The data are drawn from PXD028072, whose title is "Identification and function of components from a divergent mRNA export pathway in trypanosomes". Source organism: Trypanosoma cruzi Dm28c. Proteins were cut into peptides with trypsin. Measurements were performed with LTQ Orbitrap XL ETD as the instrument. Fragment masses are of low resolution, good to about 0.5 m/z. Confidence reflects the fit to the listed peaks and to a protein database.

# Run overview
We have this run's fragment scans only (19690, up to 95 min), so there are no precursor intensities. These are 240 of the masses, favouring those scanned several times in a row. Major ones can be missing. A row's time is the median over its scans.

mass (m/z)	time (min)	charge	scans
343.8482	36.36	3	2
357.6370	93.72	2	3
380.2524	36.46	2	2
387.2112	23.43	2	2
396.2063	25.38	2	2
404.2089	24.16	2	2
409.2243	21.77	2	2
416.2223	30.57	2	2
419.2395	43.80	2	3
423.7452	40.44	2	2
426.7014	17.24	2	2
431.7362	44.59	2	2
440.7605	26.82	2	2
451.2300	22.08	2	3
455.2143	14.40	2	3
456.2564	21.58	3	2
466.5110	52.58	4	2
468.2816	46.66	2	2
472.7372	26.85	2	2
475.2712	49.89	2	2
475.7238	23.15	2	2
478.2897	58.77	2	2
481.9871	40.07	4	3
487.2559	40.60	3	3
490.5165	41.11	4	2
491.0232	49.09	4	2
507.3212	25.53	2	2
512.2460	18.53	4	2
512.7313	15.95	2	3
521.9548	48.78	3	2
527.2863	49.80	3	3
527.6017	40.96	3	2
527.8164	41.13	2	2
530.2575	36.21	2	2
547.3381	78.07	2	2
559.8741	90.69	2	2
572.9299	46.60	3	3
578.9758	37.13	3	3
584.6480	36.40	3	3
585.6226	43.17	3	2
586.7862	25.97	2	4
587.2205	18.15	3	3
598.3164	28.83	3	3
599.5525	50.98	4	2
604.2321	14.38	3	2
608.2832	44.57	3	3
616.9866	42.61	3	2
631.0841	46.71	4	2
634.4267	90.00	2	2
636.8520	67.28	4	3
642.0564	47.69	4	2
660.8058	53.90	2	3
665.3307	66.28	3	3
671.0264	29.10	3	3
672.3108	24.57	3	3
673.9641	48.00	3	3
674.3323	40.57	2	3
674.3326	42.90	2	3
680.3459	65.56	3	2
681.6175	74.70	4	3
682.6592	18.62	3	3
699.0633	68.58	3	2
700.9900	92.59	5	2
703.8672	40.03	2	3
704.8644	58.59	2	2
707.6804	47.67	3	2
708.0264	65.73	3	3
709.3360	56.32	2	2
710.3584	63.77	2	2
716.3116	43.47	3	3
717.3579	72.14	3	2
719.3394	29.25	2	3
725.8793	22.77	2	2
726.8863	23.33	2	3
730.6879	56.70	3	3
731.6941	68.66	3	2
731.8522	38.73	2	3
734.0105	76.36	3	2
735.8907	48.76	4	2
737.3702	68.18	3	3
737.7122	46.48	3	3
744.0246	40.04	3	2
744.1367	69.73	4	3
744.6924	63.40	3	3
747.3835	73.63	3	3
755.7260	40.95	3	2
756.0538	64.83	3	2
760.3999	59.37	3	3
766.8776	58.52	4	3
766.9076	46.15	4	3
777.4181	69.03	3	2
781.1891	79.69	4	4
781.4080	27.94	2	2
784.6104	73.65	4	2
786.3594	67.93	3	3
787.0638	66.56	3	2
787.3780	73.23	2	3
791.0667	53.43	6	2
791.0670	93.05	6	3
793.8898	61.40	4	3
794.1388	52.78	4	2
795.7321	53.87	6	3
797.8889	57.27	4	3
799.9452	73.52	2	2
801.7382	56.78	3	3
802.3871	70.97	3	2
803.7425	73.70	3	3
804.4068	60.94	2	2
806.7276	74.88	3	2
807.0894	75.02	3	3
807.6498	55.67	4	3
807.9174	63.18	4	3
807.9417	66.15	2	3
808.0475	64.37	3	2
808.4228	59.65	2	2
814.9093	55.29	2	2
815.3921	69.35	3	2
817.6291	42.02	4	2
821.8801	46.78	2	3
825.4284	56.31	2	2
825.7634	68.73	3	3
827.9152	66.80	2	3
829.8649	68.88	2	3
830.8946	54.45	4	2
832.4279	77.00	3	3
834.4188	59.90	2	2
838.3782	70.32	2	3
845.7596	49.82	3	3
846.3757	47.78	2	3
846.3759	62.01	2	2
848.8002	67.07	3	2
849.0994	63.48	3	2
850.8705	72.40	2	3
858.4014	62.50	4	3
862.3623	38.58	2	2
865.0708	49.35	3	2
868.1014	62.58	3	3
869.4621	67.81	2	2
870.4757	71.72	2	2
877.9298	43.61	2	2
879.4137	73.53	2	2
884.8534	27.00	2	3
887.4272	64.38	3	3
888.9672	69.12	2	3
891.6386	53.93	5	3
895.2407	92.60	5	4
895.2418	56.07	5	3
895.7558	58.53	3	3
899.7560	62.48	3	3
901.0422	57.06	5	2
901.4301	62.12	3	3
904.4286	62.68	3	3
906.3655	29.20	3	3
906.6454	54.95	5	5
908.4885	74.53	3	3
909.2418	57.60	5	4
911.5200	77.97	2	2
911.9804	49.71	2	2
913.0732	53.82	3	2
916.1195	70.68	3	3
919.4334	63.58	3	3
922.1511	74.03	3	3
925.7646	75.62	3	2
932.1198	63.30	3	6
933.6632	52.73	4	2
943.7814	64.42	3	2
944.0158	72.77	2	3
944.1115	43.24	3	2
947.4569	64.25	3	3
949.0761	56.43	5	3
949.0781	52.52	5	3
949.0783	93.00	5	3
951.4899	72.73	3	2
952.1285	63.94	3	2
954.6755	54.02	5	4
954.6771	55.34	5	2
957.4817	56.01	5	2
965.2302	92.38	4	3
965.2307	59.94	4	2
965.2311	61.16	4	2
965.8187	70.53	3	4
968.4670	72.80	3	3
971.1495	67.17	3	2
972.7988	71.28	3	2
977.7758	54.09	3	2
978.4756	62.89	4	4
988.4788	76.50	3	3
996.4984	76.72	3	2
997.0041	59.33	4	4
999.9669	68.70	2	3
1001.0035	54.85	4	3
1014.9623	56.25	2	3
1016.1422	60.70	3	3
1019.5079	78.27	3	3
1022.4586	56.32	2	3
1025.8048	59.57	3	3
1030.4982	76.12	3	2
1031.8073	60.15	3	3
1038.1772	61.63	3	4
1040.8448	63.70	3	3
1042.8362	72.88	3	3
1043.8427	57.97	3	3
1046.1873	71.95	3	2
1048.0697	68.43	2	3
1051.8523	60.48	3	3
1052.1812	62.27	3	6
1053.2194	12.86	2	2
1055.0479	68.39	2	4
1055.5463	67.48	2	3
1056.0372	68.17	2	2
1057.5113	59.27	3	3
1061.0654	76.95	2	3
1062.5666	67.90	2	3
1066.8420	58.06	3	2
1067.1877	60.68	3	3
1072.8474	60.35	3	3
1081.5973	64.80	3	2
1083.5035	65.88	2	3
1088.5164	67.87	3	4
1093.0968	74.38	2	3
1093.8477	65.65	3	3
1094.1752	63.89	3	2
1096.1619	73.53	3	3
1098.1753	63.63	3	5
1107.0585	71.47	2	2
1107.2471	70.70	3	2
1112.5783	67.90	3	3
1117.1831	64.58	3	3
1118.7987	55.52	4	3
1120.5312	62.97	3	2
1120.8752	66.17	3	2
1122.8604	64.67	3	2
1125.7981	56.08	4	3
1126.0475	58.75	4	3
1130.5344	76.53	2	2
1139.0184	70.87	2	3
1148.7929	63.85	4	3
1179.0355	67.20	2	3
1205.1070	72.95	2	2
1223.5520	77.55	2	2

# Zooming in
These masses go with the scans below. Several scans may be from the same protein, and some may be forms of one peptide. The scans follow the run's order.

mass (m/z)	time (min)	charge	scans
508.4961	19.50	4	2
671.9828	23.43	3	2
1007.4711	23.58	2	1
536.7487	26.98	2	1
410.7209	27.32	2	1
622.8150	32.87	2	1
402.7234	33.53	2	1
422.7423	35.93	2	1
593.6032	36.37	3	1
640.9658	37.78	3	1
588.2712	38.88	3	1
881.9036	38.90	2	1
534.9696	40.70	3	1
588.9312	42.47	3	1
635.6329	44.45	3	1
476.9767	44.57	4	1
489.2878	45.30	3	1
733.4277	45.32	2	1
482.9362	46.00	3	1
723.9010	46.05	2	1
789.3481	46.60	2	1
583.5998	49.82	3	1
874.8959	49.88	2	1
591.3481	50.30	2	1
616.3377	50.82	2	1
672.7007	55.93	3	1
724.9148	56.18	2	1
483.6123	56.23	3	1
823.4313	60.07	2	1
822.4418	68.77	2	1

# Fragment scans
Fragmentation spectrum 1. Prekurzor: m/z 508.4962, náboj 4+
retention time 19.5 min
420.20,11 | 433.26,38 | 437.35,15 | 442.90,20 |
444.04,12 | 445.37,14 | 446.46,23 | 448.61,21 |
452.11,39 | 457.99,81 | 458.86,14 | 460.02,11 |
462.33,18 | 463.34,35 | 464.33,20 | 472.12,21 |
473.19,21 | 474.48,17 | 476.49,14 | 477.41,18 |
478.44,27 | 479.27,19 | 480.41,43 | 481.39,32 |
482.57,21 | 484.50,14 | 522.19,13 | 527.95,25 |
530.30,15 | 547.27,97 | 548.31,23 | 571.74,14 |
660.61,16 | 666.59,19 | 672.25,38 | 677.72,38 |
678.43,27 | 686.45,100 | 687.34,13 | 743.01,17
Fragment assignments: 433.26 [y4]; 547.27 [y5]; 686.45 [b12 2+]; 457.99 [b12 3+]; 743.01 [b13 2+]; 548.31 [y5 isotope]
Peptide call: QRPPGNQNHNNNLNNSGR [very likely, 90%]
Source protein: Splicing factor TSR1 (TCDM_01758, V5B896)

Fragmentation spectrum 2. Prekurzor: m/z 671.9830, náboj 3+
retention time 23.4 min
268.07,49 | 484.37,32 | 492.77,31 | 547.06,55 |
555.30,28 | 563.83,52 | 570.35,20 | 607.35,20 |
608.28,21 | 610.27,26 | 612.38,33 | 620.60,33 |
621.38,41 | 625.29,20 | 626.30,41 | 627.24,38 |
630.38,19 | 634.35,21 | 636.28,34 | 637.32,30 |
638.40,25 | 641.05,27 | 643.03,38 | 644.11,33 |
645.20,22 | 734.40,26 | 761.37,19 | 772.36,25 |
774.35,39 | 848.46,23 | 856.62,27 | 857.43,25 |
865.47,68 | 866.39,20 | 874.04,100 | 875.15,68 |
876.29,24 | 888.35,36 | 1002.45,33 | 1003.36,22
Fragment assignments: 547.06 [y5]; 774.35 [y7]; 888.35 [y8]; 1002.45 [y9]; 570.35 [y10 2+]; 874.04 [y16 2+]; 268.07 [b2]; 761.37 [b7]; 563.83 [b10 2+]; 620.60 [b11 2+]; 734.40 [b13 2+]; 848.46 [b15 2+]; 1003.36 [y9 isotope]
Peptide call: [Gln->pyro-Glu]-QRPPGNQNHNNNLNNSGR [very likely, 90%]
Source protein: Splicing factor TSR1 (TCDM_01758, V5B896)

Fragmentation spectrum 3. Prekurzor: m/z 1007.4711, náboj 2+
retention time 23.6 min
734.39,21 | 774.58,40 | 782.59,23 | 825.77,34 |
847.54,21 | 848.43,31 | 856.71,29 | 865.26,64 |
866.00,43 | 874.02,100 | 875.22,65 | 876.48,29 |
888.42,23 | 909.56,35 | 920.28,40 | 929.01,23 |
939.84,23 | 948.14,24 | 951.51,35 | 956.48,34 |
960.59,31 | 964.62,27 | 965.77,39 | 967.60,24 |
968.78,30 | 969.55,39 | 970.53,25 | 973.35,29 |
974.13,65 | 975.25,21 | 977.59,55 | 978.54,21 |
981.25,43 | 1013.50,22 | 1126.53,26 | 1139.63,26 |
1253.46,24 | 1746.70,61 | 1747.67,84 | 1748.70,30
The same neutral mass as scan 2, at another charge and at about the same time. Recurring here: that scan's b13 2+, b15 2+, y7, y8 and y16 2+.
Fragment assignments: 774.58 [y7]; 888.42 [y8]; 1139.63 [y10]; 1253.46 [y11]; 825.77 [y15 2+]; 1746.70 [y16]; 874.02 [y16 2+]; 1126.53 [b10]; 734.39 [b13 2+]; 848.43 [b15 2+]
Peptide call: [Gln->pyro-Glu]-QRPPGNQNHNNNLNNSGR [near certain, 99%]
Source protein: Splicing factor TSR1 (TCDM_01758, V5B896)

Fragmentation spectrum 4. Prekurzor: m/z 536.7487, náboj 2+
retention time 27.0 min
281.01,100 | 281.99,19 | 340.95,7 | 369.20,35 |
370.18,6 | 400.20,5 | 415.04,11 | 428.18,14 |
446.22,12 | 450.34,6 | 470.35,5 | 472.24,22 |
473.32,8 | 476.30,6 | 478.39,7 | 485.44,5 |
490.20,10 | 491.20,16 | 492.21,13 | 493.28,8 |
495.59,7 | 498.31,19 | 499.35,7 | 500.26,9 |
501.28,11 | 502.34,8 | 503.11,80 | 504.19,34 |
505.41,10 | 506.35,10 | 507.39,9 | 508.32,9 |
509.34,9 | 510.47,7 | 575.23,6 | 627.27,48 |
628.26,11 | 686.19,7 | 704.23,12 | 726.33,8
Fragment assignments: 369.20 [y3]; 498.31 [y4]; 627.27 [y5]; 726.33 [y6]; 446.22 [b5]; 575.23 [b6]; 704.23 [b7]; 428.18 [b5-H2O]; 686.19 [b7-H2O]; 370.18 [y3 isotope]; 499.35 [y4 isotope]; 628.26 [y5 isotope]
Peptide call: SGDSVEEPPR [very likely, 95%]
Source protein: Splicing factor TSR1 (TCDM_01758, V5B896)

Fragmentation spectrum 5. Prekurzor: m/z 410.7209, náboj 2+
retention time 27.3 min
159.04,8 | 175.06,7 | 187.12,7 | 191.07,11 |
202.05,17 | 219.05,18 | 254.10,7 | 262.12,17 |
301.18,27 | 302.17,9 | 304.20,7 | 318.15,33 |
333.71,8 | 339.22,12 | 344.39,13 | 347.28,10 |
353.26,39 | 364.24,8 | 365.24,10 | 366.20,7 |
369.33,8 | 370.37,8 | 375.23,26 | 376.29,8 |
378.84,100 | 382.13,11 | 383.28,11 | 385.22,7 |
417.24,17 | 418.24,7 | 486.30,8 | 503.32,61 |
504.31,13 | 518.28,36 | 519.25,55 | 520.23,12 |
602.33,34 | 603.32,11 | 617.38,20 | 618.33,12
Fragment assignments: 175.06 [y1]; 262.12 [y2]; 375.23 [y3]; 503.32 [y4]; 602.33 [y5]; 219.05 [b2]; 318.15 [b3]; 486.30 [y4-NH3]; 191.07 [a2]; 376.29 [y3 isotope]; 504.31 [y4 isotope]; 603.32 [y5 isotope]
Peptide call: M[Oxidation]AVQISR [near certain, 99%]
Source protein: Splicing factor TSR1 (TCDM_01758, V5B896)

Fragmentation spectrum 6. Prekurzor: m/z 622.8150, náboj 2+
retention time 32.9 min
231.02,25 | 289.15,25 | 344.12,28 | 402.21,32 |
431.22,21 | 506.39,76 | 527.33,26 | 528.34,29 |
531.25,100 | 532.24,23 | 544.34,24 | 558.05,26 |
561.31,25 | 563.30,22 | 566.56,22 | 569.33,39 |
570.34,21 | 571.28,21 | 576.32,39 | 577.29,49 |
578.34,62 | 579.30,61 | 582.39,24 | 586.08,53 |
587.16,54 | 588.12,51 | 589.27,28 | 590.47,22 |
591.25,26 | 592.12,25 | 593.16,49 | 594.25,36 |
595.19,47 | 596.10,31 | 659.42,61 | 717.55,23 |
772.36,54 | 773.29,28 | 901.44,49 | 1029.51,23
Fragment assignments: 289.15 [y2]; 402.21 [y3]; 587.16 [y5]; 772.36 [b7]; 773.29 [b7 isotope]
Peptide call: KEAEAENALNR [toss-up, 50%]
Source protein: Surface protein TolT (ECC02_010565, A0A7J6XQC4), if the peptide is right

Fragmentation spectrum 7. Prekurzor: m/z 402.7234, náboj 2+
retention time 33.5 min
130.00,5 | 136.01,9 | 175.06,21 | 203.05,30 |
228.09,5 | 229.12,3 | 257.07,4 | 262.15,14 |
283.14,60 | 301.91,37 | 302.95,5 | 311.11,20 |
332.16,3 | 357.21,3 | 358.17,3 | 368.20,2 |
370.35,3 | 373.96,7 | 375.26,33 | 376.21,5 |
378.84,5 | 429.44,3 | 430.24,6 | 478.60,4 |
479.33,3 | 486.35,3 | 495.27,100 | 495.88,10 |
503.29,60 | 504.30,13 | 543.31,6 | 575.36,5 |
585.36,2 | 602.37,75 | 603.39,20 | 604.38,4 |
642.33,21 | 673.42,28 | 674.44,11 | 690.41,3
Against scan 5, the neutral mass is about 15.99 Da lighter. The peaks in common include scan 5's y2, y3, y4 and y5. Moved by the same mass: scan 5's b2 to 203.05.
Fragment assignments: 262.15 [y2]; 375.26 [y3]; 503.29 [y4]; 602.37 [y5]; 301.91 [y5 2+]; 673.42 [y6]; 203.05 [b2]; 430.24 [b4]; 543.31 [b5]; 357.21 [y3-H2O]; 358.17 [y3-NH3]; 486.35 [y4-NH3]; 585.36 [y5-NH3]; 175.06 [a2 or y1]; 376.21 [y3 isotope]; 504.30 [y4 isotope]; 603.39 [y5 isotope]; 674.44 [y6 isotope]
Peptide call: MAVQISR [near certain, 99%]
Source protein: Splicing factor TSR1 (TCDM_01758, V5B896)

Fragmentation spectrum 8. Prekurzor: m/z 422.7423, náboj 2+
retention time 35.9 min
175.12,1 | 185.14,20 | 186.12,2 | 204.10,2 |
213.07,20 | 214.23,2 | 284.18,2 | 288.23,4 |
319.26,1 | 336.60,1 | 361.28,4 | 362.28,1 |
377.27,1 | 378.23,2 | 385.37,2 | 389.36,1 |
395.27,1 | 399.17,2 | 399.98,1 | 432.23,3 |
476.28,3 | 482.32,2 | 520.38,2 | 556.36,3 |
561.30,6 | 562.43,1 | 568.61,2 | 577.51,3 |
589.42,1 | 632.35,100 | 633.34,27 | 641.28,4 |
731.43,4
Fragment assignments: 204.10 [y2]; 432.23 [y4]; 561.30 [y5]; 632.35 [y6]; 731.43 [y7]; 213.07 [b2]; 284.18 [b3]; 641.28 [b6]; 185.14 [a2]; 562.43 [y5 isotope]; 633.34 [y6 isotope]
Peptide call: LVAELDGK [near certain, 99%]
Source protein: Splicing factor TSR1 (TCDM_01758, V5B896)

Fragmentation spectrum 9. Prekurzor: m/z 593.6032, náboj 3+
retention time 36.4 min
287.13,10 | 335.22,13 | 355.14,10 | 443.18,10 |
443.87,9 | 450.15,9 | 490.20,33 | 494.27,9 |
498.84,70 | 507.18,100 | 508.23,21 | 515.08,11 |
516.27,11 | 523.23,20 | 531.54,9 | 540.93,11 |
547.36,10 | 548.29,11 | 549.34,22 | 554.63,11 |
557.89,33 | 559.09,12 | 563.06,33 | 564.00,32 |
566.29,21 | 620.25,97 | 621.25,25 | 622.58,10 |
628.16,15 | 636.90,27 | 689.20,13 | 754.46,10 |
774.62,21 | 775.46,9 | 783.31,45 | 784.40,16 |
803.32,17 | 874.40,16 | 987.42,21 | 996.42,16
Fragment assignments: 335.22 [y2]; 450.15 [y3]; 507.18 [y4]; 620.25 [y5]; 783.31 [y6]; 754.46 [b6]; 996.42 [b8]; 498.84 [b8 2+]; 636.90 [b10 2+]; 803.32 [b13 2+]; 508.23 [y4 isotope]; 621.25 [y5 isotope]; 784.40 [y6 isotope]
Peptide call: M[Oxidation]IHELNNQYIGDC[Carbamidomethyl]R [near certain, 99%]
Source protein: Splicing factor TSR1 (TCDM_01758, V5B896)

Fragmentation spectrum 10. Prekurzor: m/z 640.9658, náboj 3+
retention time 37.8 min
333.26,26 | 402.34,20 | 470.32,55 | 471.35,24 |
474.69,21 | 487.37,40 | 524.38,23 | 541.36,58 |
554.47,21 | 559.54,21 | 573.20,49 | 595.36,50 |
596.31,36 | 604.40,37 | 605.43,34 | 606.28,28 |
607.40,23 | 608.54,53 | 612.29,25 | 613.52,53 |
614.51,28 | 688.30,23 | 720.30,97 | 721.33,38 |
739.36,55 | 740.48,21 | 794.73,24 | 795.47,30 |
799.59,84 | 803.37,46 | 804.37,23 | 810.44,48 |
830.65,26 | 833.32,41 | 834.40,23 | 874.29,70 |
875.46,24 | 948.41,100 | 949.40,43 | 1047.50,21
Fragment assignments: 333.26 [y3]; 470.32 [y4]; 541.36 [y5]; 688.30 [y6]; 803.37 [y7]; 402.34 [y7 2+]; 487.37 [y9 2+]; 573.20 [b5]; 720.30 [b6]; 833.32 [b7]; 948.41 [b8]; 474.69 [b8 2+]; 1047.50 [b9]; 794.73 [b14 2+]; 830.65 [b15 2+]; 874.29 [y8 or b16 2+]; 471.35 [y4 isotope]; 721.33 [b6 isotope]; 804.37 [y7 isotope]; 834.40 [b7 isotope]; 949.40 [b8 isotope]
Peptide call: RGQC[Carbamidomethyl]AFIDVADM[Oxidation]AHASR [near certain, 99%]
Source protein: Splicing factor TSR1 (TCDM_01758, V5B896)

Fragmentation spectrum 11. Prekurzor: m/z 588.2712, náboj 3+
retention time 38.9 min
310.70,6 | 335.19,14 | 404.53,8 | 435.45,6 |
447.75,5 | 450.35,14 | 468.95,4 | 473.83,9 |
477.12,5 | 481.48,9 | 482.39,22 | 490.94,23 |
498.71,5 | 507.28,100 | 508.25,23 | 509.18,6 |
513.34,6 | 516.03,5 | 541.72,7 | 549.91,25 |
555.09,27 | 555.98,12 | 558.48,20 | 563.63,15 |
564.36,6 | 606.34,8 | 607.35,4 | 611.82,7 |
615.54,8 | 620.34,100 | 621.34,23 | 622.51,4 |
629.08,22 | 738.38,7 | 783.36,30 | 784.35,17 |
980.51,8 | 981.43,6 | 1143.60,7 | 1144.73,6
Against scan 9, the neutral mass is about 16.00 Da lighter. Recurring here: that scan's y2, y3, y4, y5 and y6. Moved by the same mass, divided by the ion's charge: scan 9's b6 to 738.38, b8 to 980.51, b8 2+ to 490.94, b10 2+ to 629.08.
Fragment assignments: 335.19 [y2]; 450.35 [y3]; 507.28 [y4]; 620.34 [y5]; 310.70 [y5 2+]; 783.36 [y6]; 513.34 [y8 2+]; 738.38 [b6]; 980.51 [b8]; 490.94 [b8 2+]; 1143.60 [b9]; 629.08 [b10 2+]; 606.34 [b5-H2O]; 563.63 [b9-H2O 2+ or b9-NH3 2+]; 508.25 [y4 isotope]; 621.34 [y5 isotope]; 784.35 [y6 isotope]
Peptide call: MIHELNNQYIGDC[Carbamidomethyl]R [very likely, 90%]
Source protein: Splicing factor TSR1 (TCDM_01758, V5B896)

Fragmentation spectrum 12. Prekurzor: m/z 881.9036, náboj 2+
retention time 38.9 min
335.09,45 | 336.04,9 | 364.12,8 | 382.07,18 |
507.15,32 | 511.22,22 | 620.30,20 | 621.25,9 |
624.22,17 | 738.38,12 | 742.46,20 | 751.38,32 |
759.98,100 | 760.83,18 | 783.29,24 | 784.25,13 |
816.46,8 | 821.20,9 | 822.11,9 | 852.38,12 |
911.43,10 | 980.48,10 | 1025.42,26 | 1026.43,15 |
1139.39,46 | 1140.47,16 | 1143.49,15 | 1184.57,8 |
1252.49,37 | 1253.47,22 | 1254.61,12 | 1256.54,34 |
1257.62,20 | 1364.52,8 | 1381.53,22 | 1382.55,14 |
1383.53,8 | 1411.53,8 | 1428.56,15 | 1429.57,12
The same neutral mass as scan 11, at another charge and at about the same time. Shared peaks include that scan's b6, b8, b9, y2, y4, y5 and y6.
Fragment assignments: 335.09 [y2]; 507.15 [y4]; 620.30 [y5]; 783.29 [y6]; 911.43 [y7]; 1025.42 [y8]; 1139.39 [y9]; 1252.49 [y10]; 1381.53 [y11]; 759.98 [y12 2+]; 816.46 [y13 2+]; 382.07 [b3]; 511.22 [b4]; 624.22 [b5]; 738.38 [b6]; 852.38 [b7]; 980.48 [b8]; 1143.49 [b9]; 1256.54 [b10]; 1428.56 [b12]; 1364.52 [y11-NH3]; 364.12 [b3-H2O]; 1411.53 [b12-NH3]; 621.25 [y5 isotope]; 784.25 [y6 isotope]; 1026.43 [y8 isotope]; 1140.47 [y9 isotope]; 1253.47 [y10 isotope]; 1257.62 [b10 isotope]; 1382.55 [y11 isotope]; 1429.57 [b12 isotope]
Peptide call: MIHELNNQYIGDC[Carbamidomethyl]R [near certain, 99%]
Source protein: Splicing factor TSR1 (TCDM_01758, V5B896)

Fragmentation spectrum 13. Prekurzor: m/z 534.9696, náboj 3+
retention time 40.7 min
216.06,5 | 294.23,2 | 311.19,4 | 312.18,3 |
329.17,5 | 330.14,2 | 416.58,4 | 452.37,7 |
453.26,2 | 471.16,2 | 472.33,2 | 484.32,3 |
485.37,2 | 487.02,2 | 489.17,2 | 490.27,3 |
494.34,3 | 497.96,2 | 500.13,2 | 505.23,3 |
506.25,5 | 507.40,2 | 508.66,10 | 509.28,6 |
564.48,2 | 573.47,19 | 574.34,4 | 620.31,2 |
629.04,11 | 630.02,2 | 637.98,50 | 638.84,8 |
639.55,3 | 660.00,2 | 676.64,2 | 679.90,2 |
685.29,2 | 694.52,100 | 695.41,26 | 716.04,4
Fragment assignments: 452.37 [y8 2+]; 508.66 [y9 2+]; 573.47 [y10 2+]; 637.98 [y11 2+]; 694.52 [y12 2+]; 216.06 [b2]; 329.17 [b3]; 484.32 [b9 2+]; 629.04 [y11-H2O 2+]; 311.19 [b3-H2O]
Peptide call: SKLEEIAPVTGFRR [very likely, 95%]
Source protein: Splicing factor TSR1 (TCDM_01758, V5B896)

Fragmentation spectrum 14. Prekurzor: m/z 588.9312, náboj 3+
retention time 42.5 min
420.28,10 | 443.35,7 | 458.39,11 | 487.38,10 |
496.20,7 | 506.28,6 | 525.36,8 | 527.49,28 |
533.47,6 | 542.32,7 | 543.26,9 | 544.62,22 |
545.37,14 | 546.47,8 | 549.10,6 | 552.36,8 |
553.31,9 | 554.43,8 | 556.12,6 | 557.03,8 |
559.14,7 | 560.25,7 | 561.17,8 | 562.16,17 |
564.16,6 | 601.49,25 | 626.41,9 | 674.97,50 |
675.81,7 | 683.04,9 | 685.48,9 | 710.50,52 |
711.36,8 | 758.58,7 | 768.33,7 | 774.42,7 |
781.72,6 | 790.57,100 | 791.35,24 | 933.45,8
Fragment assignments: 487.38 [y9 2+]; 544.62 [y10 2+]; 601.49 [y11 2+]; 674.97 [y12 2+]; 710.50 [y13 2+]; 790.57 [y14 2+]; 527.49 [y14 3+]; 564.16 [b5]
Peptide call: GQC[Carbamidomethyl]AFIDVADM[Oxidation]AHASR [very likely, 90%]
Source protein: Splicing factor TSR1 (TCDM_01758, V5B896)

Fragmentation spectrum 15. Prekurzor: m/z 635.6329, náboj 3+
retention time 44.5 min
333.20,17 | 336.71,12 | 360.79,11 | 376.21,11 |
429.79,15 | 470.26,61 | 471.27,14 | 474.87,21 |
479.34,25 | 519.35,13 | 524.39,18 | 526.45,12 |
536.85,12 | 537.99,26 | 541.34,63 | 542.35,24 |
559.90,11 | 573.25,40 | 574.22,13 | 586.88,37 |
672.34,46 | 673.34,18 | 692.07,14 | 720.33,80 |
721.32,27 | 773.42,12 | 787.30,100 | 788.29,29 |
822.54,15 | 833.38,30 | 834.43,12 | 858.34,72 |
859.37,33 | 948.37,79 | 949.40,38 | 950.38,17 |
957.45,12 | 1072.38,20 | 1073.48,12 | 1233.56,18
Against scan 10, this peptide measures about 16.00 Da lighter. Recurring here: that scan's b5, b6, b7, b8, b8 2+, y3, y4 and y5. Shifted by that mass, divided by the ion's charge: scan 10's b15 2+ to 822.54, y6 to 672.34, y7 to 787.30, y9 2+ to 479.34.
Fragment assignments: 333.20 [y3]; 470.26 [y4]; 541.34 [y5]; 672.34 [y6]; 336.71 [y6 2+]; 787.30 [y7]; 858.34 [y8]; 429.79 [y8 2+]; 957.45 [y9]; 479.34 [y9 2+]; 1072.38 [y10]; 536.85 [y10 2+]; 573.25 [b5]; 720.33 [b6]; 360.79 [b6 2+]; 833.38 [b7]; 948.37 [b8]; 474.87 [b8 2+]; 524.39 [b9 2+]; 559.90 [b10 2+]; 1233.56 [b11]; 822.54 [b15 2+]; 773.42 [y14-H2O 2+]; 471.27 [y4 isotope]; 542.35 [y5 isotope]; 574.22 [b5 isotope]; 673.34 [y6 isotope]; 721.32 [b6 isotope]; 788.29 [y7 isotope]; 834.43 [b7 isotope]; 859.37 [y8 isotope]; 949.40 [b8 isotope]; 1073.48 [y10 isotope]
Peptide call: RGQC[Carbamidomethyl]AFIDVADMAHASR [near certain, 99%]
Source protein: Splicing factor TSR1 (TCDM_01758, V5B896)

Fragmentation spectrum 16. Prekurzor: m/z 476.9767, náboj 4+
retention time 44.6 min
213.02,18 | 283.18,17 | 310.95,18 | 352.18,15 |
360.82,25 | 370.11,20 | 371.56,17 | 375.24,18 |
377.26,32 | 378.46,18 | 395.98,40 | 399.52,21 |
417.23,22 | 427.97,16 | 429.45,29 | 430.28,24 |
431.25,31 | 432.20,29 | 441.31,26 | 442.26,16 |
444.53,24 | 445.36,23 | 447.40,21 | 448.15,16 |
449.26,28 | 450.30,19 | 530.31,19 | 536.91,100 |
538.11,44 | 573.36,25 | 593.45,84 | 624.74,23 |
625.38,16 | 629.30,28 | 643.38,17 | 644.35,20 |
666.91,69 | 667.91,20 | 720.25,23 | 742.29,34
The same neutral mass as scan 15, at another charge and at about the same time. Shared peaks include that scan's b5, b6, b6 2+ and y10 2+.
Fragment assignments: 536.91 [y10 2+]; 593.45 [y11 2+]; 395.98 [y11 3+]; 666.91 [y12 2+]; 573.36 [b5]; 720.25 [b6]; 360.82 [b6 2+]; 417.23 [b7 2+]
Peptide call: RGQC[Carbamidomethyl]AFIDVADMAHASR [likely, 70%]
Source protein: Splicing factor TSR1 (TCDM_01758, V5B896), if the peptide is right

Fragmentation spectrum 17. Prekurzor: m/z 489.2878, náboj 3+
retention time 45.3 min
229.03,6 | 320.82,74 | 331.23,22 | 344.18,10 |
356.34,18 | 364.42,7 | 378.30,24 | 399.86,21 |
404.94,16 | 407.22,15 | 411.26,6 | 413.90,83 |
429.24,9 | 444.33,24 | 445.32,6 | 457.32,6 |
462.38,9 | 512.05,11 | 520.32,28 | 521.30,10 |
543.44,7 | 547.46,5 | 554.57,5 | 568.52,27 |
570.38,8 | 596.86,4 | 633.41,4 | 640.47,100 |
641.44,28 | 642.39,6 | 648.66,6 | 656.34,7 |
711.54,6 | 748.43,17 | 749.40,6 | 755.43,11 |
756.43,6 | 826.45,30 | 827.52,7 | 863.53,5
Fragment assignments: 331.23 [y3]; 444.33 [y4]; 543.44 [y5]; 640.47 [y6]; 320.82 [y6 2+]; 711.54 [y7]; 356.34 [y7 2+]; 656.34 [b5]; 755.43 [b6]; 378.30 [b6 2+]; 826.45 [b7]; 413.90 [b7 2+]; 462.38 [b8 2+]; 512.05 [b9 2+]; 568.52 [b10 2+]; 596.86 [b11 2+]; 404.94 [b7-H2O 2+]; 445.32 [y4 isotope]; 641.44 [y6 isotope]; 756.43 [b6 isotope]; 827.52 [b7 isotope]
Peptide call: QRLEEVAPVLGVR [near certain, 99%]
Source protein: Splicing factor TSR1 (TCDM_01758, V5B896)

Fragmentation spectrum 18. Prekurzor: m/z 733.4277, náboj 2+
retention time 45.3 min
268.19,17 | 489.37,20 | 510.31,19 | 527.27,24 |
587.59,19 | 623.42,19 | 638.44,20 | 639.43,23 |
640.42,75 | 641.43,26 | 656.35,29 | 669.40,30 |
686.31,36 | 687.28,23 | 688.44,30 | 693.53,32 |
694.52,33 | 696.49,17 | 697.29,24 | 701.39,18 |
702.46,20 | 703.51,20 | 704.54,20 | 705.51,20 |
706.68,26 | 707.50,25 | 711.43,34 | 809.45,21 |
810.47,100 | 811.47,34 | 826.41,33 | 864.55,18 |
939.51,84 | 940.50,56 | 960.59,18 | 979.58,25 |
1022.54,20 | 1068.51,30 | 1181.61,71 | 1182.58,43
Same neutral mass as scan 17, in a different charge state and at about the same time. Recurring here: scan 17's b5, b7, y6 and y7.
Fragment assignments: 640.42 [y6]; 711.43 [y7]; 810.47 [y8]; 939.51 [y9]; 1068.51 [y10]; 1181.61 [y11]; 669.40 [y12 2+]; 527.27 [b4]; 656.35 [b5]; 826.41 [b7]; 1022.54 [b9]; 623.42 [y6-NH3]; 268.19 [b2-NH3]; 510.31 [b4-NH3]; 638.44 [b5-H2O]; 809.45 [b7-NH3]; 641.43 [y6 isotope]; 811.47 [y8 isotope]; 940.50 [y9 isotope]; 1182.58 [y11 isotope]
Peptide call: QRLEEVAPVLGVR [near certain, 99%]
Source protein: Splicing factor TSR1 (TCDM_01758, V5B896)

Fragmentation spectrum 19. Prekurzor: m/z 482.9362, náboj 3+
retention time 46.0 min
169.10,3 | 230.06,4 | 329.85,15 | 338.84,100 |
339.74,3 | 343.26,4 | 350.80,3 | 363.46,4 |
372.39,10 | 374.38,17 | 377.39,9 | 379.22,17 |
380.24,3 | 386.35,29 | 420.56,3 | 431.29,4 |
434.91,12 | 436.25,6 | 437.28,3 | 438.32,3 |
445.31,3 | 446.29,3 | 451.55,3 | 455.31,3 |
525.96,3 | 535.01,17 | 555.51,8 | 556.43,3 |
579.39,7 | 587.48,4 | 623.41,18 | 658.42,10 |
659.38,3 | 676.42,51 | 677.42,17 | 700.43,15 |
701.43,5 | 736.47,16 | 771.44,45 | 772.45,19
Fragment assignments: 379.22 [y3]; 579.39 [y5]; 676.42 [y6]; 338.84 [y6 2+]; 374.38 [y7 2+]; 587.48 [b5]; 700.43 [b6]; 350.80 [b6 2+]; 771.44 [b7]; 386.35 [b7 2+]; 434.91 [b8 2+]; 535.01 [b10 2+]; 658.42 [y6-H2O]; 329.85 [y6-H2O 2+]; 377.39 [b7-H2O 2+]; 380.24 [y3 isotope]; 677.42 [y6 isotope]; 701.43 [b6 isotope]; 772.45 [b7 isotope]
Peptide call: SKLEEIAPVTGFR [near certain, 99%]
Source protein: Splicing factor TSR1 (TCDM_01758, V5B896)

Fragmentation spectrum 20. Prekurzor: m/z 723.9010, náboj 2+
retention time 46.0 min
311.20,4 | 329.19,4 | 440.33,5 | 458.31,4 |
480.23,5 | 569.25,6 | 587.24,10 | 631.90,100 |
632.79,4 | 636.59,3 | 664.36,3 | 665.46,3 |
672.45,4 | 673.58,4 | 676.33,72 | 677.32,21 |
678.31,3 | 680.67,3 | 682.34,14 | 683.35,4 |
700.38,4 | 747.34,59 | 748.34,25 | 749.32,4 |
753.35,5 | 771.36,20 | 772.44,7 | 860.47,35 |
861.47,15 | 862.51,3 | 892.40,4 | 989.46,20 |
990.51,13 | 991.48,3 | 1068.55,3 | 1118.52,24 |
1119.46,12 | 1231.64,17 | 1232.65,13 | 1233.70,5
Same neutral mass as scan 19, at another charge and at about the same time. The peaks in common include that scan's b5, b6, b7 and y6.
Fragment assignments: 480.23 [y4]; 676.33 [y6]; 747.34 [y7]; 860.47 [y8]; 989.46 [y9]; 1118.52 [y10]; 1231.64 [y11]; 329.19 [b3]; 458.31 [b4]; 587.24 [b5]; 700.38 [b6]; 771.36 [b7]; 1068.55 [b10]; 311.20 [b3-H2O]; 440.33 [b4-H2O]; 569.25 [b5-H2O]; 682.34 [b6-H2O]; 753.35 [b7-H2O]; 677.32 [y6 isotope]; 748.34 [y7 isotope]; 772.44 [b7 isotope]; 861.47 [y8 isotope]; 990.51 [y9 isotope]; 1119.46 [y10 isotope]; 1232.65 [y11 isotope]
Peptide call: SKLEEIAPVTGFR [near certain, 99%]
Source protein: Splicing factor TSR1 (TCDM_01758, V5B896)

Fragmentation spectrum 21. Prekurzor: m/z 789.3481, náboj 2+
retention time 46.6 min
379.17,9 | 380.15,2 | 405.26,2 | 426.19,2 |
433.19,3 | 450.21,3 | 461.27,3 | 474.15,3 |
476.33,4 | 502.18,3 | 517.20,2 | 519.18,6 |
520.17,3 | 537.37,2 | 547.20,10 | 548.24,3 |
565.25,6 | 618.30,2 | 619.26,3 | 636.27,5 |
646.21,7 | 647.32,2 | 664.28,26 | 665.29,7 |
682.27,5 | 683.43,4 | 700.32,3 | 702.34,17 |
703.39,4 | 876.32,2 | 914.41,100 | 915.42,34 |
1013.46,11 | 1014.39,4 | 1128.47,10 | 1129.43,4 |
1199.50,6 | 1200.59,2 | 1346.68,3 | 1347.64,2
Fragment assignments: 476.33 [y4]; 702.34 [y6]; 914.41 [y8]; 1013.46 [y9]; 1128.47 [y10]; 1199.50 [y11]; 1346.68 [y12]; 379.17 [b3]; 450.21 [b4]; 565.25 [b5]; 664.28 [b6]; 876.32 [b8]; 700.32 [y13-H2O 2+]; 433.19 [b4-NH3]; 547.20 [b5-H2O]; 646.21 [b6-H2O]; 636.27 [a6]; 380.15 [b3 isotope]; 548.24 [b5-H2O isotope]; 647.32 [b6-H2O isotope]; 665.29 [b6 isotope]; 703.39 [y6 isotope]; 915.42 [y8 isotope]; 1014.39 [y9 isotope]; 1129.43 [y10 isotope]; 1200.59 [y11 isotope]; 1347.64 [y12 isotope]
Peptide call: C[Carbamidomethyl]AFADVPDPETAER [near certain, 99%]
Source protein: Splicing factor TSR1 (TCDM_01758, V5B896)

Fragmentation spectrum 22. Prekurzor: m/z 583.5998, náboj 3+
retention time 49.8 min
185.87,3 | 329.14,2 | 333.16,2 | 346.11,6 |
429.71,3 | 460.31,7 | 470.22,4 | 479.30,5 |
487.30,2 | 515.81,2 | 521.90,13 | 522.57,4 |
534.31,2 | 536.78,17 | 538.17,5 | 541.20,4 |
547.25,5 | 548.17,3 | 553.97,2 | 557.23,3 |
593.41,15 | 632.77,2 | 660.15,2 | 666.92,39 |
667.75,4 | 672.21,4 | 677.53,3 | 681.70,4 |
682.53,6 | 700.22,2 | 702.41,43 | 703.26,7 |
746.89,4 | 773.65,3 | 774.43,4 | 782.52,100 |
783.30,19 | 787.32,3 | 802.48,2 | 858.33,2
Relative to scan 14, the neutral mass is about 15.99 Da lighter. Moved by the same mass, divided by the ion's charge: scan 14's y9 2+ to 479.30, y10 2+ to 536.78, y11 2+ to 593.41, y12 2+ to 666.92, y13 2+ to 702.41.
Fragment assignments: 333.16 [y3]; 470.22 [y4]; 541.20 [y5]; 672.21 [y6]; 787.32 [y7]; 858.33 [y8]; 429.71 [y8 2+]; 479.30 [y9 2+]; 536.78 [y10 2+]; 593.41 [y11 2+]; 666.92 [y12 2+]; 702.41 [y13 2+]; 782.52 [y14 2+]; 521.90 [y14 3+]; 346.11 [b3]; 329.14 [b3-NH3]; 547.25 [b5-NH3]
Peptide call: GQC[Carbamidomethyl]AFIDVADMAHASR [near certain, 99%]
Source protein: Splicing factor TSR1 (TCDM_01758, V5B896)

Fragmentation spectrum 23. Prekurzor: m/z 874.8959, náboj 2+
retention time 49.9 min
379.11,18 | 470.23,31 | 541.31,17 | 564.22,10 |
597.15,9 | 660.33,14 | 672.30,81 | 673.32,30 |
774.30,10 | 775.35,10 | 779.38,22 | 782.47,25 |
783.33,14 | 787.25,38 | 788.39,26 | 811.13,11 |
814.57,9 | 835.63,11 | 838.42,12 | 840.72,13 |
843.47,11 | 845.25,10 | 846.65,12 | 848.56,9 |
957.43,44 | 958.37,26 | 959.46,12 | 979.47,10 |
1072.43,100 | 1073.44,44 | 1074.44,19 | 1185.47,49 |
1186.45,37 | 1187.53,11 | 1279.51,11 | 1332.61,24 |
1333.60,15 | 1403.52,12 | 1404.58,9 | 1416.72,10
The same neutral mass as scan 22, at another charge and at about the same time. Recurring here: that scan's y4, y5, y6, y7 and y14 2+.
Fragment assignments: 470.23 [y4]; 541.31 [y5]; 672.30 [y6]; 787.25 [y7]; 957.43 [y9]; 1072.43 [y10]; 1185.47 [y11]; 1332.61 [y12]; 1403.52 [y13]; 782.47 [y14 2+]; 846.65 [y15 2+]; 564.22 [b5]; 1279.51 [b12]; 1416.72 [b13]; 660.33 [b6-NH3]; 774.30 [b7-H2O]; 673.32 [y6 isotope]; 958.37 [y9 isotope]; 1073.44 [y10 isotope]; 1186.45 [y11 isotope]; 1333.60 [y12 isotope]; 1404.58 [y13 isotope]
Peptide call: GQC[Carbamidomethyl]AFIDVADMAHASR [near certain, 99%]
Source protein: Splicing factor TSR1 (TCDM_01758, V5B896)

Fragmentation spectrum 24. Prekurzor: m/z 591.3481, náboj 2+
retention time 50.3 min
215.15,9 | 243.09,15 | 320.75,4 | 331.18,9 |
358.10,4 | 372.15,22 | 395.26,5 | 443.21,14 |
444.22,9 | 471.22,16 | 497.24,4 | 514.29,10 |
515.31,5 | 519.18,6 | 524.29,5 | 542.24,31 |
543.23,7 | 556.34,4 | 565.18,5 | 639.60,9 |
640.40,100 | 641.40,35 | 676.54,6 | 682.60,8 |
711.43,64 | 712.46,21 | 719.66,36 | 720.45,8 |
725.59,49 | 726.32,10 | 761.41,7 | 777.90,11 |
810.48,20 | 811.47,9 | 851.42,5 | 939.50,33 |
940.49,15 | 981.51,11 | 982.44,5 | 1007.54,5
Against scan 18, the neutral mass is about 284.16 Da lighter. Shared peaks include that scan's y6, y7, y8 and y9. Moved by the same mass: scan 18's b4 to 243.09 (b2 here), b5 to 372.15 (b3 here), b7 to 542.24 (b5 here).
Fragment assignments: 331.18 [y3]; 444.22 [y4]; 640.40 [y6]; 320.75 [y6 2+]; 711.43 [y7]; 810.48 [y8]; 939.50 [y9]; 243.09 [b2]; 372.15 [b3]; 471.22 [b4]; 542.24 [b5]; 851.42 [b8]; 1007.54 [b10]; 524.29 [b5-H2O]; 215.15 [a2]; 443.21 [a4]; 514.29 [a5]; 543.23 [b5 isotope]; 641.40 [y6 isotope]; 712.46 [y7 isotope]; 811.47 [y8 isotope]; 940.49 [y9 isotope]
Peptide call: LEEVAPVLGVR [near certain, 99%]
Source protein: Splicing factor TSR1 (TCDM_01758, V5B896)

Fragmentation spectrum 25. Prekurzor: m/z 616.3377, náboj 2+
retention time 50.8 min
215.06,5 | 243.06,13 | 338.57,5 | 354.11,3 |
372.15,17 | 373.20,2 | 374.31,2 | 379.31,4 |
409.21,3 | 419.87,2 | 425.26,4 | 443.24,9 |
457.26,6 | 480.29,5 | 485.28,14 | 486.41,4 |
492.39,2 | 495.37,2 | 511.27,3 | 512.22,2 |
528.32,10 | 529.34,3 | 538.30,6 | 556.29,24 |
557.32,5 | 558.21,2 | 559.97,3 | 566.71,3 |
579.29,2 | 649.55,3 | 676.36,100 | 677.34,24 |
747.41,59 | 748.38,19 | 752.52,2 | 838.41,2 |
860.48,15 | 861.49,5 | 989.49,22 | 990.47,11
Against scan 19, the neutral mass is about 215.13 Da lighter. Recurring here: that scan's y3, y5, y6 and y7 2+. Shifted by that mass: scan 19's b5 to 372.15 (b3 here), b6 to 485.28 (b4 here), b7 to 556.29 (b5 here).
Fragment assignments: 379.31 [y3]; 480.29 [y4]; 579.29 [y5]; 676.36 [y6]; 747.41 [y7]; 374.31 [y7 2+]; 860.48 [y8]; 989.49 [y9]; 495.37 [y9 2+]; 559.97 [y10 2+]; 243.06 [b2]; 372.15 [b3]; 485.28 [b4]; 556.29 [b5]; 752.52 [b7]; 354.11 [b3-H2O]; 538.30 [b5-H2O]; 215.06 [a2]; 457.26 [a4]; 528.32 [a5]; 373.20 [b3 isotope]; 486.41 [b4 isotope]; 557.32 [b5 isotope]; 677.34 [y6 isotope]; 748.38 [y7 isotope]; 861.49 [y8 isotope]; 990.47 [y9 isotope]
Peptide call: LEEIAPVTGFR [near certain, 99%]
Source protein: Splicing factor TSR1 (TCDM_01758, V5B896)

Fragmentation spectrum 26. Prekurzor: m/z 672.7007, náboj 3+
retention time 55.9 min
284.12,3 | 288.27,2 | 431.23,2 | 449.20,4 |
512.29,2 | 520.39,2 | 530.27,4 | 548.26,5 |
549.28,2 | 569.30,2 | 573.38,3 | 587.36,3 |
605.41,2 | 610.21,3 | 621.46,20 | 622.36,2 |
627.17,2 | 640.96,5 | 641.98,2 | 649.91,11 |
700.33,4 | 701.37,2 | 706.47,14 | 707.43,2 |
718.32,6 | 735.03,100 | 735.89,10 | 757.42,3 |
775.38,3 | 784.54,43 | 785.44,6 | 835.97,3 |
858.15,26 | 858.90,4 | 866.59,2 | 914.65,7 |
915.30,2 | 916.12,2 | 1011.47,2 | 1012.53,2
Fragment assignments: 288.27 [y2]; 573.38 [y4]; 649.91 [y13 2+]; 706.47 [y14 2+]; 735.03 [y15 2+]; 784.54 [y16 2+]; 858.15 [y17 2+]; 914.65 [y18 2+]; 449.20 [b4]; 548.26 [b5]; 605.41 [b6]; 718.32 [b7]; 284.12 [b3-H2O]; 431.23 [b4-H2O]; 530.27 [b5-H2O]; 587.36 [b6-H2O]; 700.33 [b7-H2O]; 621.46 [y12 2+ or b14 2+]; 549.28 [b5 isotope]; 701.37 [b7-H2O isotope]
Peptide call: TSLFVGLGPAGGAISDRELR [very likely, 90%]
Source protein: Splicing factor TSR1 (TCDM_01758, V5B896)

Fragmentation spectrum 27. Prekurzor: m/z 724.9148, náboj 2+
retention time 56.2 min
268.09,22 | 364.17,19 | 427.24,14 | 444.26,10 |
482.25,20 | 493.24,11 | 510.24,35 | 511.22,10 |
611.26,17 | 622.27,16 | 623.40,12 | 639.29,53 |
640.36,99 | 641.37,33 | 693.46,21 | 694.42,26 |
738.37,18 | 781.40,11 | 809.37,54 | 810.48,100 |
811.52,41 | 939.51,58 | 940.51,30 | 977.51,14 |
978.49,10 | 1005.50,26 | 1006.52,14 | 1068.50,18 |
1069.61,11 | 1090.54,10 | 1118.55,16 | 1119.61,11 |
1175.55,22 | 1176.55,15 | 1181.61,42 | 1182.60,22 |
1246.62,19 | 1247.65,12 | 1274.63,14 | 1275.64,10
Compared with scan 18, the neutral mass is about 17.03 Da lighter. Recurring here: scan 18's y6, y8, y9, y10 and y11. Shifted by that mass: that scan's b4 to 510.24, b5 to 639.29, b7 to 809.37, b9 to 1005.50.
Fragment assignments: 444.26 [y4]; 640.36 [y6]; 810.48 [y8]; 939.51 [y9]; 1068.50 [y10]; 1181.61 [y11]; 268.09 [b2]; 510.24 [b4]; 639.29 [b5]; 738.37 [b6]; 809.37 [b7]; 1005.50 [b9]; 1118.55 [b10]; 1175.55 [b11]; 1274.63 [b12]; 427.24 [y4-NH3]; 694.42 [y7-NH3]; 364.17 [b3-NH3]; 493.24 [b4-NH3]; 622.27 [b5-NH3]; 482.25 [a4]; 611.26 [a5]; 781.40 [a7]; 977.51 [a9]; 1090.54 [a10]; 1246.62 [a12]; 511.22 [b4 isotope]; 641.37 [y6 isotope]; 811.52 [y8 isotope]; 940.51 [y9 isotope]; 1006.52 [b9 isotope]; 1069.61 [y10 isotope]; 1119.61 [b10 isotope]; 1176.55 [b11 isotope]; 1182.60 [y11 isotope]; 1275.64 [b12 isotope]
Peptide call: [Gln->pyro-Glu]-QRLEEVAPVLGVR [near certain, 99%]
Source protein: Splicing factor TSR1 (TCDM_01758, V5B896)

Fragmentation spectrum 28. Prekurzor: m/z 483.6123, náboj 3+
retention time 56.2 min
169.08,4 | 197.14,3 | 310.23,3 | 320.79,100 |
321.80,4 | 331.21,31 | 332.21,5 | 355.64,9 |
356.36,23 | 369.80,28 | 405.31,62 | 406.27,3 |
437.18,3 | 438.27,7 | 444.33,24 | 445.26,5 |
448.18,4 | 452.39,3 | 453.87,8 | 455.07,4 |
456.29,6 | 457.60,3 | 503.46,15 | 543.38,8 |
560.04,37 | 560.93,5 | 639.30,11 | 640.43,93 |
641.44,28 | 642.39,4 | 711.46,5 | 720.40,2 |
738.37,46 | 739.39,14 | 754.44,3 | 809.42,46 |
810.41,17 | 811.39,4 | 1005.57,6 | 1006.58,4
The same neutral mass as scan 27, at another charge and at about the same time. Shared peaks include scan 27's b5, b6, b7, b9, y4 and y6.
Fragment assignments: 331.21 [y3]; 444.33 [y4]; 543.38 [y5]; 640.43 [y6]; 320.79 [y6 2+]; 711.46 [y7]; 356.36 [y7 2+]; 639.30 [b5]; 738.37 [b6]; 369.80 [b6 2+]; 809.42 [b7]; 405.31 [b7 2+]; 453.87 [b8 2+]; 1005.57 [b9]; 503.46 [b9 2+]; 560.04 [b10 2+]; 720.40 [b6-H2O]; 445.26 [y4 isotope]; 641.44 [y6 isotope]; 739.39 [b6 isotope]; 810.41 [b7 isotope]; 1006.58 [b9 isotope]
Peptide call: [Gln->pyro-Glu]-QRLEEVAPVLGVR [near certain, 99%]
Source protein: Splicing factor TSR1 (TCDM_01758, V5B896)

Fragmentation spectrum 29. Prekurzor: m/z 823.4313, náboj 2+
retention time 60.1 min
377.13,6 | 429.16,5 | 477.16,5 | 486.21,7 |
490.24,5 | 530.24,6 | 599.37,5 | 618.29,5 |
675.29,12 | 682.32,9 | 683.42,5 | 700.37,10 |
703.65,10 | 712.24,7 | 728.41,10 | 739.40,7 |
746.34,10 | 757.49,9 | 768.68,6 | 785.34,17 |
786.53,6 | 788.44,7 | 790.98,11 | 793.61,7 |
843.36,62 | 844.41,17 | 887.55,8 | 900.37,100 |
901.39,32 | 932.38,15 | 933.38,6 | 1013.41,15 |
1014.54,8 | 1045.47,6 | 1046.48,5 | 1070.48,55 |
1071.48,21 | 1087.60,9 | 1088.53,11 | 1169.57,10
Fragment assignments: 377.13 [y3]; 490.24 [y4]; 618.29 [y6]; 675.29 [y7]; 843.36 [y9]; 900.37 [y10]; 1013.41 [y11]; 1070.48 [y12]; 1169.57 [y13]; 477.16 [b4]; 728.41 [b7-H2O]; 785.34 [b8-H2O]; 746.34 [y8 or b7]; 786.53 [b8-H2O isotope]; 844.41 [y9 isotope]; 901.39 [y10 isotope]; 1014.54 [y11 isotope]; 1071.48 [y12 isotope]
Peptide call: [Formyl]-TSLFVGLGPAGGAISDR [toss-up, 40%] / TS[Formyl]LFVGLGPAGGAISDR [long shot, 30%] / T[Formyl]SLFVGLGPAGGAISDR [long shot, 20%]
The peaks do not settle the modification site.
Source protein: Splicing factor TSR1 (TCDM_01758, V5B896)

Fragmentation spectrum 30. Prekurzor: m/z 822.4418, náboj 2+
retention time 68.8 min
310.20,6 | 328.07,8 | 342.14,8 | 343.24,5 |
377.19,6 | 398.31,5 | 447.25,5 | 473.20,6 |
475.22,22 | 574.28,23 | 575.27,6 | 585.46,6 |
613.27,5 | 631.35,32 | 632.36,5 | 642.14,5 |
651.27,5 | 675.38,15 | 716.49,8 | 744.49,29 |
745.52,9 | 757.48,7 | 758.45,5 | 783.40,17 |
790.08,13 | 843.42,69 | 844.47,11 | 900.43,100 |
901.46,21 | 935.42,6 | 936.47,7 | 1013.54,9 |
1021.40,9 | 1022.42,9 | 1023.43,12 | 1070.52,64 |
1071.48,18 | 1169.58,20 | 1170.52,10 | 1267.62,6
Fragment assignments: 377.19 [y3]; 675.38 [y7]; 843.42 [y9]; 900.43 [y10]; 1013.54 [y11]; 1070.52 [y12]; 1169.58 [y13]; 585.46 [y13 2+]; 328.07 [b3]; 475.22 [b4]; 574.28 [b5]; 631.35 [b6]; 744.49 [b7]; 1267.62 [b14]; 473.20 [y4-NH3]; 310.20 [b3-H2O]; 613.27 [b6-H2O]; 783.40 [b8-H2O]; 447.25 [a4]; 716.49 [a7]; 575.27 [b5 isotope]; 632.36 [b6 isotope]; 745.52 [b7 isotope]; 844.47 [y9 isotope]; 901.46 [y10 isotope]; 1071.48 [y12 isotope]; 1170.52 [y13 isotope]
Peptide call: [Delta:H(2)C(2)]-TSLFVGLGPAGGAISDR [very likely, 85%]
Source protein: Splicing factor TSR1 (TCDM_01758, V5B896)

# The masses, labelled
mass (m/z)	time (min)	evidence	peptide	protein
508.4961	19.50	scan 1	QRPPGNQNHNNNLNNSGR	Splicing factor TSR1 (V5B896)
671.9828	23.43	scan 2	[Gln->pyro-Glu]-QRPPGNQNHNNNLNNSGR	Splicing factor TSR1 (V5B896)
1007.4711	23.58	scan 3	[Gln->pyro-Glu]-QRPPGNQNHNNNLNNSGR	Splicing factor TSR1 (V5B896)
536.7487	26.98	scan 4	SGDSVEEPPR	Splicing factor TSR1 (V5B896)
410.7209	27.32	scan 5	M[Oxidation]AVQISR	Splicing factor TSR1 (V5B896)
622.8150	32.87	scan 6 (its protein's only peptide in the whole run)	KEAEAENALNR (uncertain)	Surface protein TolT (A0A7J6XQC4), if the peptide is right (rests on one peptide)
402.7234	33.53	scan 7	MAVQISR	Splicing factor TSR1 (V5B896)
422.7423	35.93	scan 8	LVAELDGK	Splicing factor TSR1 (V5B896)
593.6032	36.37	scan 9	M[Oxidation]IHELNNQYIGDC[Carbamidomethyl]R	Splicing factor TSR1 (V5B896)
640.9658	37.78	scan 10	RGQC[Carbamidomethyl]AFIDVADM[Oxidation]AHASR	Splicing factor TSR1 (V5B896)
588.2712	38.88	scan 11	MIHELNNQYIGDC[Carbamidomethyl]R	Splicing factor TSR1 (V5B896)
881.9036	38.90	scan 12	MIHELNNQYIGDC[Carbamidomethyl]R	Splicing factor TSR1 (V5B896)
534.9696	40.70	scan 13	SKLEEIAPVTGFRR	Splicing factor TSR1 (V5B896)
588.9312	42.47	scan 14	GQC[Carbamidomethyl]AFIDVADM[Oxidation]AHASR	Splicing factor TSR1 (V5B896)
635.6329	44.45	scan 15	RGQC[Carbamidomethyl]AFIDVADMAHASR	Splicing factor TSR1 (V5B896)
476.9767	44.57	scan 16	RGQC[Carbamidomethyl]AFIDVADMAHASR (uncertain)	Splicing factor TSR1 (V5B896), if the peptide is right
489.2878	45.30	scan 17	QRLEEVAPVLGVR	Splicing factor TSR1 (V5B896)
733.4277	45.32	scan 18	QRLEEVAPVLGVR	Splicing factor TSR1 (V5B896)
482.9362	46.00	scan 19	SKLEEIAPVTGFR	Splicing factor TSR1 (V5B896)
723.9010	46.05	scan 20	SKLEEIAPVTGFR	Splicing factor TSR1 (V5B896)
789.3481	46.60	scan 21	C[Carbamidomethyl]AFADVPDPETAER	Splicing factor TSR1 (V5B896)
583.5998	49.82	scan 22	GQC[Carbamidomethyl]AFIDVADMAHASR	Splicing factor TSR1 (V5B896)
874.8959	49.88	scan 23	GQC[Carbamidomethyl]AFIDVADMAHASR	Splicing factor TSR1 (V5B896)
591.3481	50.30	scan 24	LEEVAPVLGVR	Splicing factor TSR1 (V5B896)
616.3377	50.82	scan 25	LEEIAPVTGFR	Splicing factor TSR1 (V5B896)
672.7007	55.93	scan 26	TSLFVGLGPAGGAISDRELR	Splicing factor TSR1 (V5B896)
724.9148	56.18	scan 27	[Gln->pyro-Glu]-QRLEEVAPVLGVR	Splicing factor TSR1 (V5B896)
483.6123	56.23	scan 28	[Gln->pyro-Glu]-QRLEEVAPVLGVR	Splicing factor TSR1 (V5B896)
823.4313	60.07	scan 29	[Formyl]-TSLFVGLGPAGGAISDR (site uncertain)	Splicing factor TSR1 (V5B896)
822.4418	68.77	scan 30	[Delta:H(2)C(2)]-TSLFVGLGPAGGAISDR	Splicing factor TSR1 (V5B896)

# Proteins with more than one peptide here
- Scans 1, 2, 3, 4, 5, 7, 8, 9, 10, 11, 12, 13, 14, 15, 17, 18, 19, 20, 21, 22, 23, 24, 25, 26, 27, 28, 29 and 30: 15 peptides of Splicing factor TSR1 (TCDM_01758, V5B896). These scans cover residues 6-15, 59-71, 76-97, 104-110 and 115-197 of its 303 residues. Scan 16 may belong here too.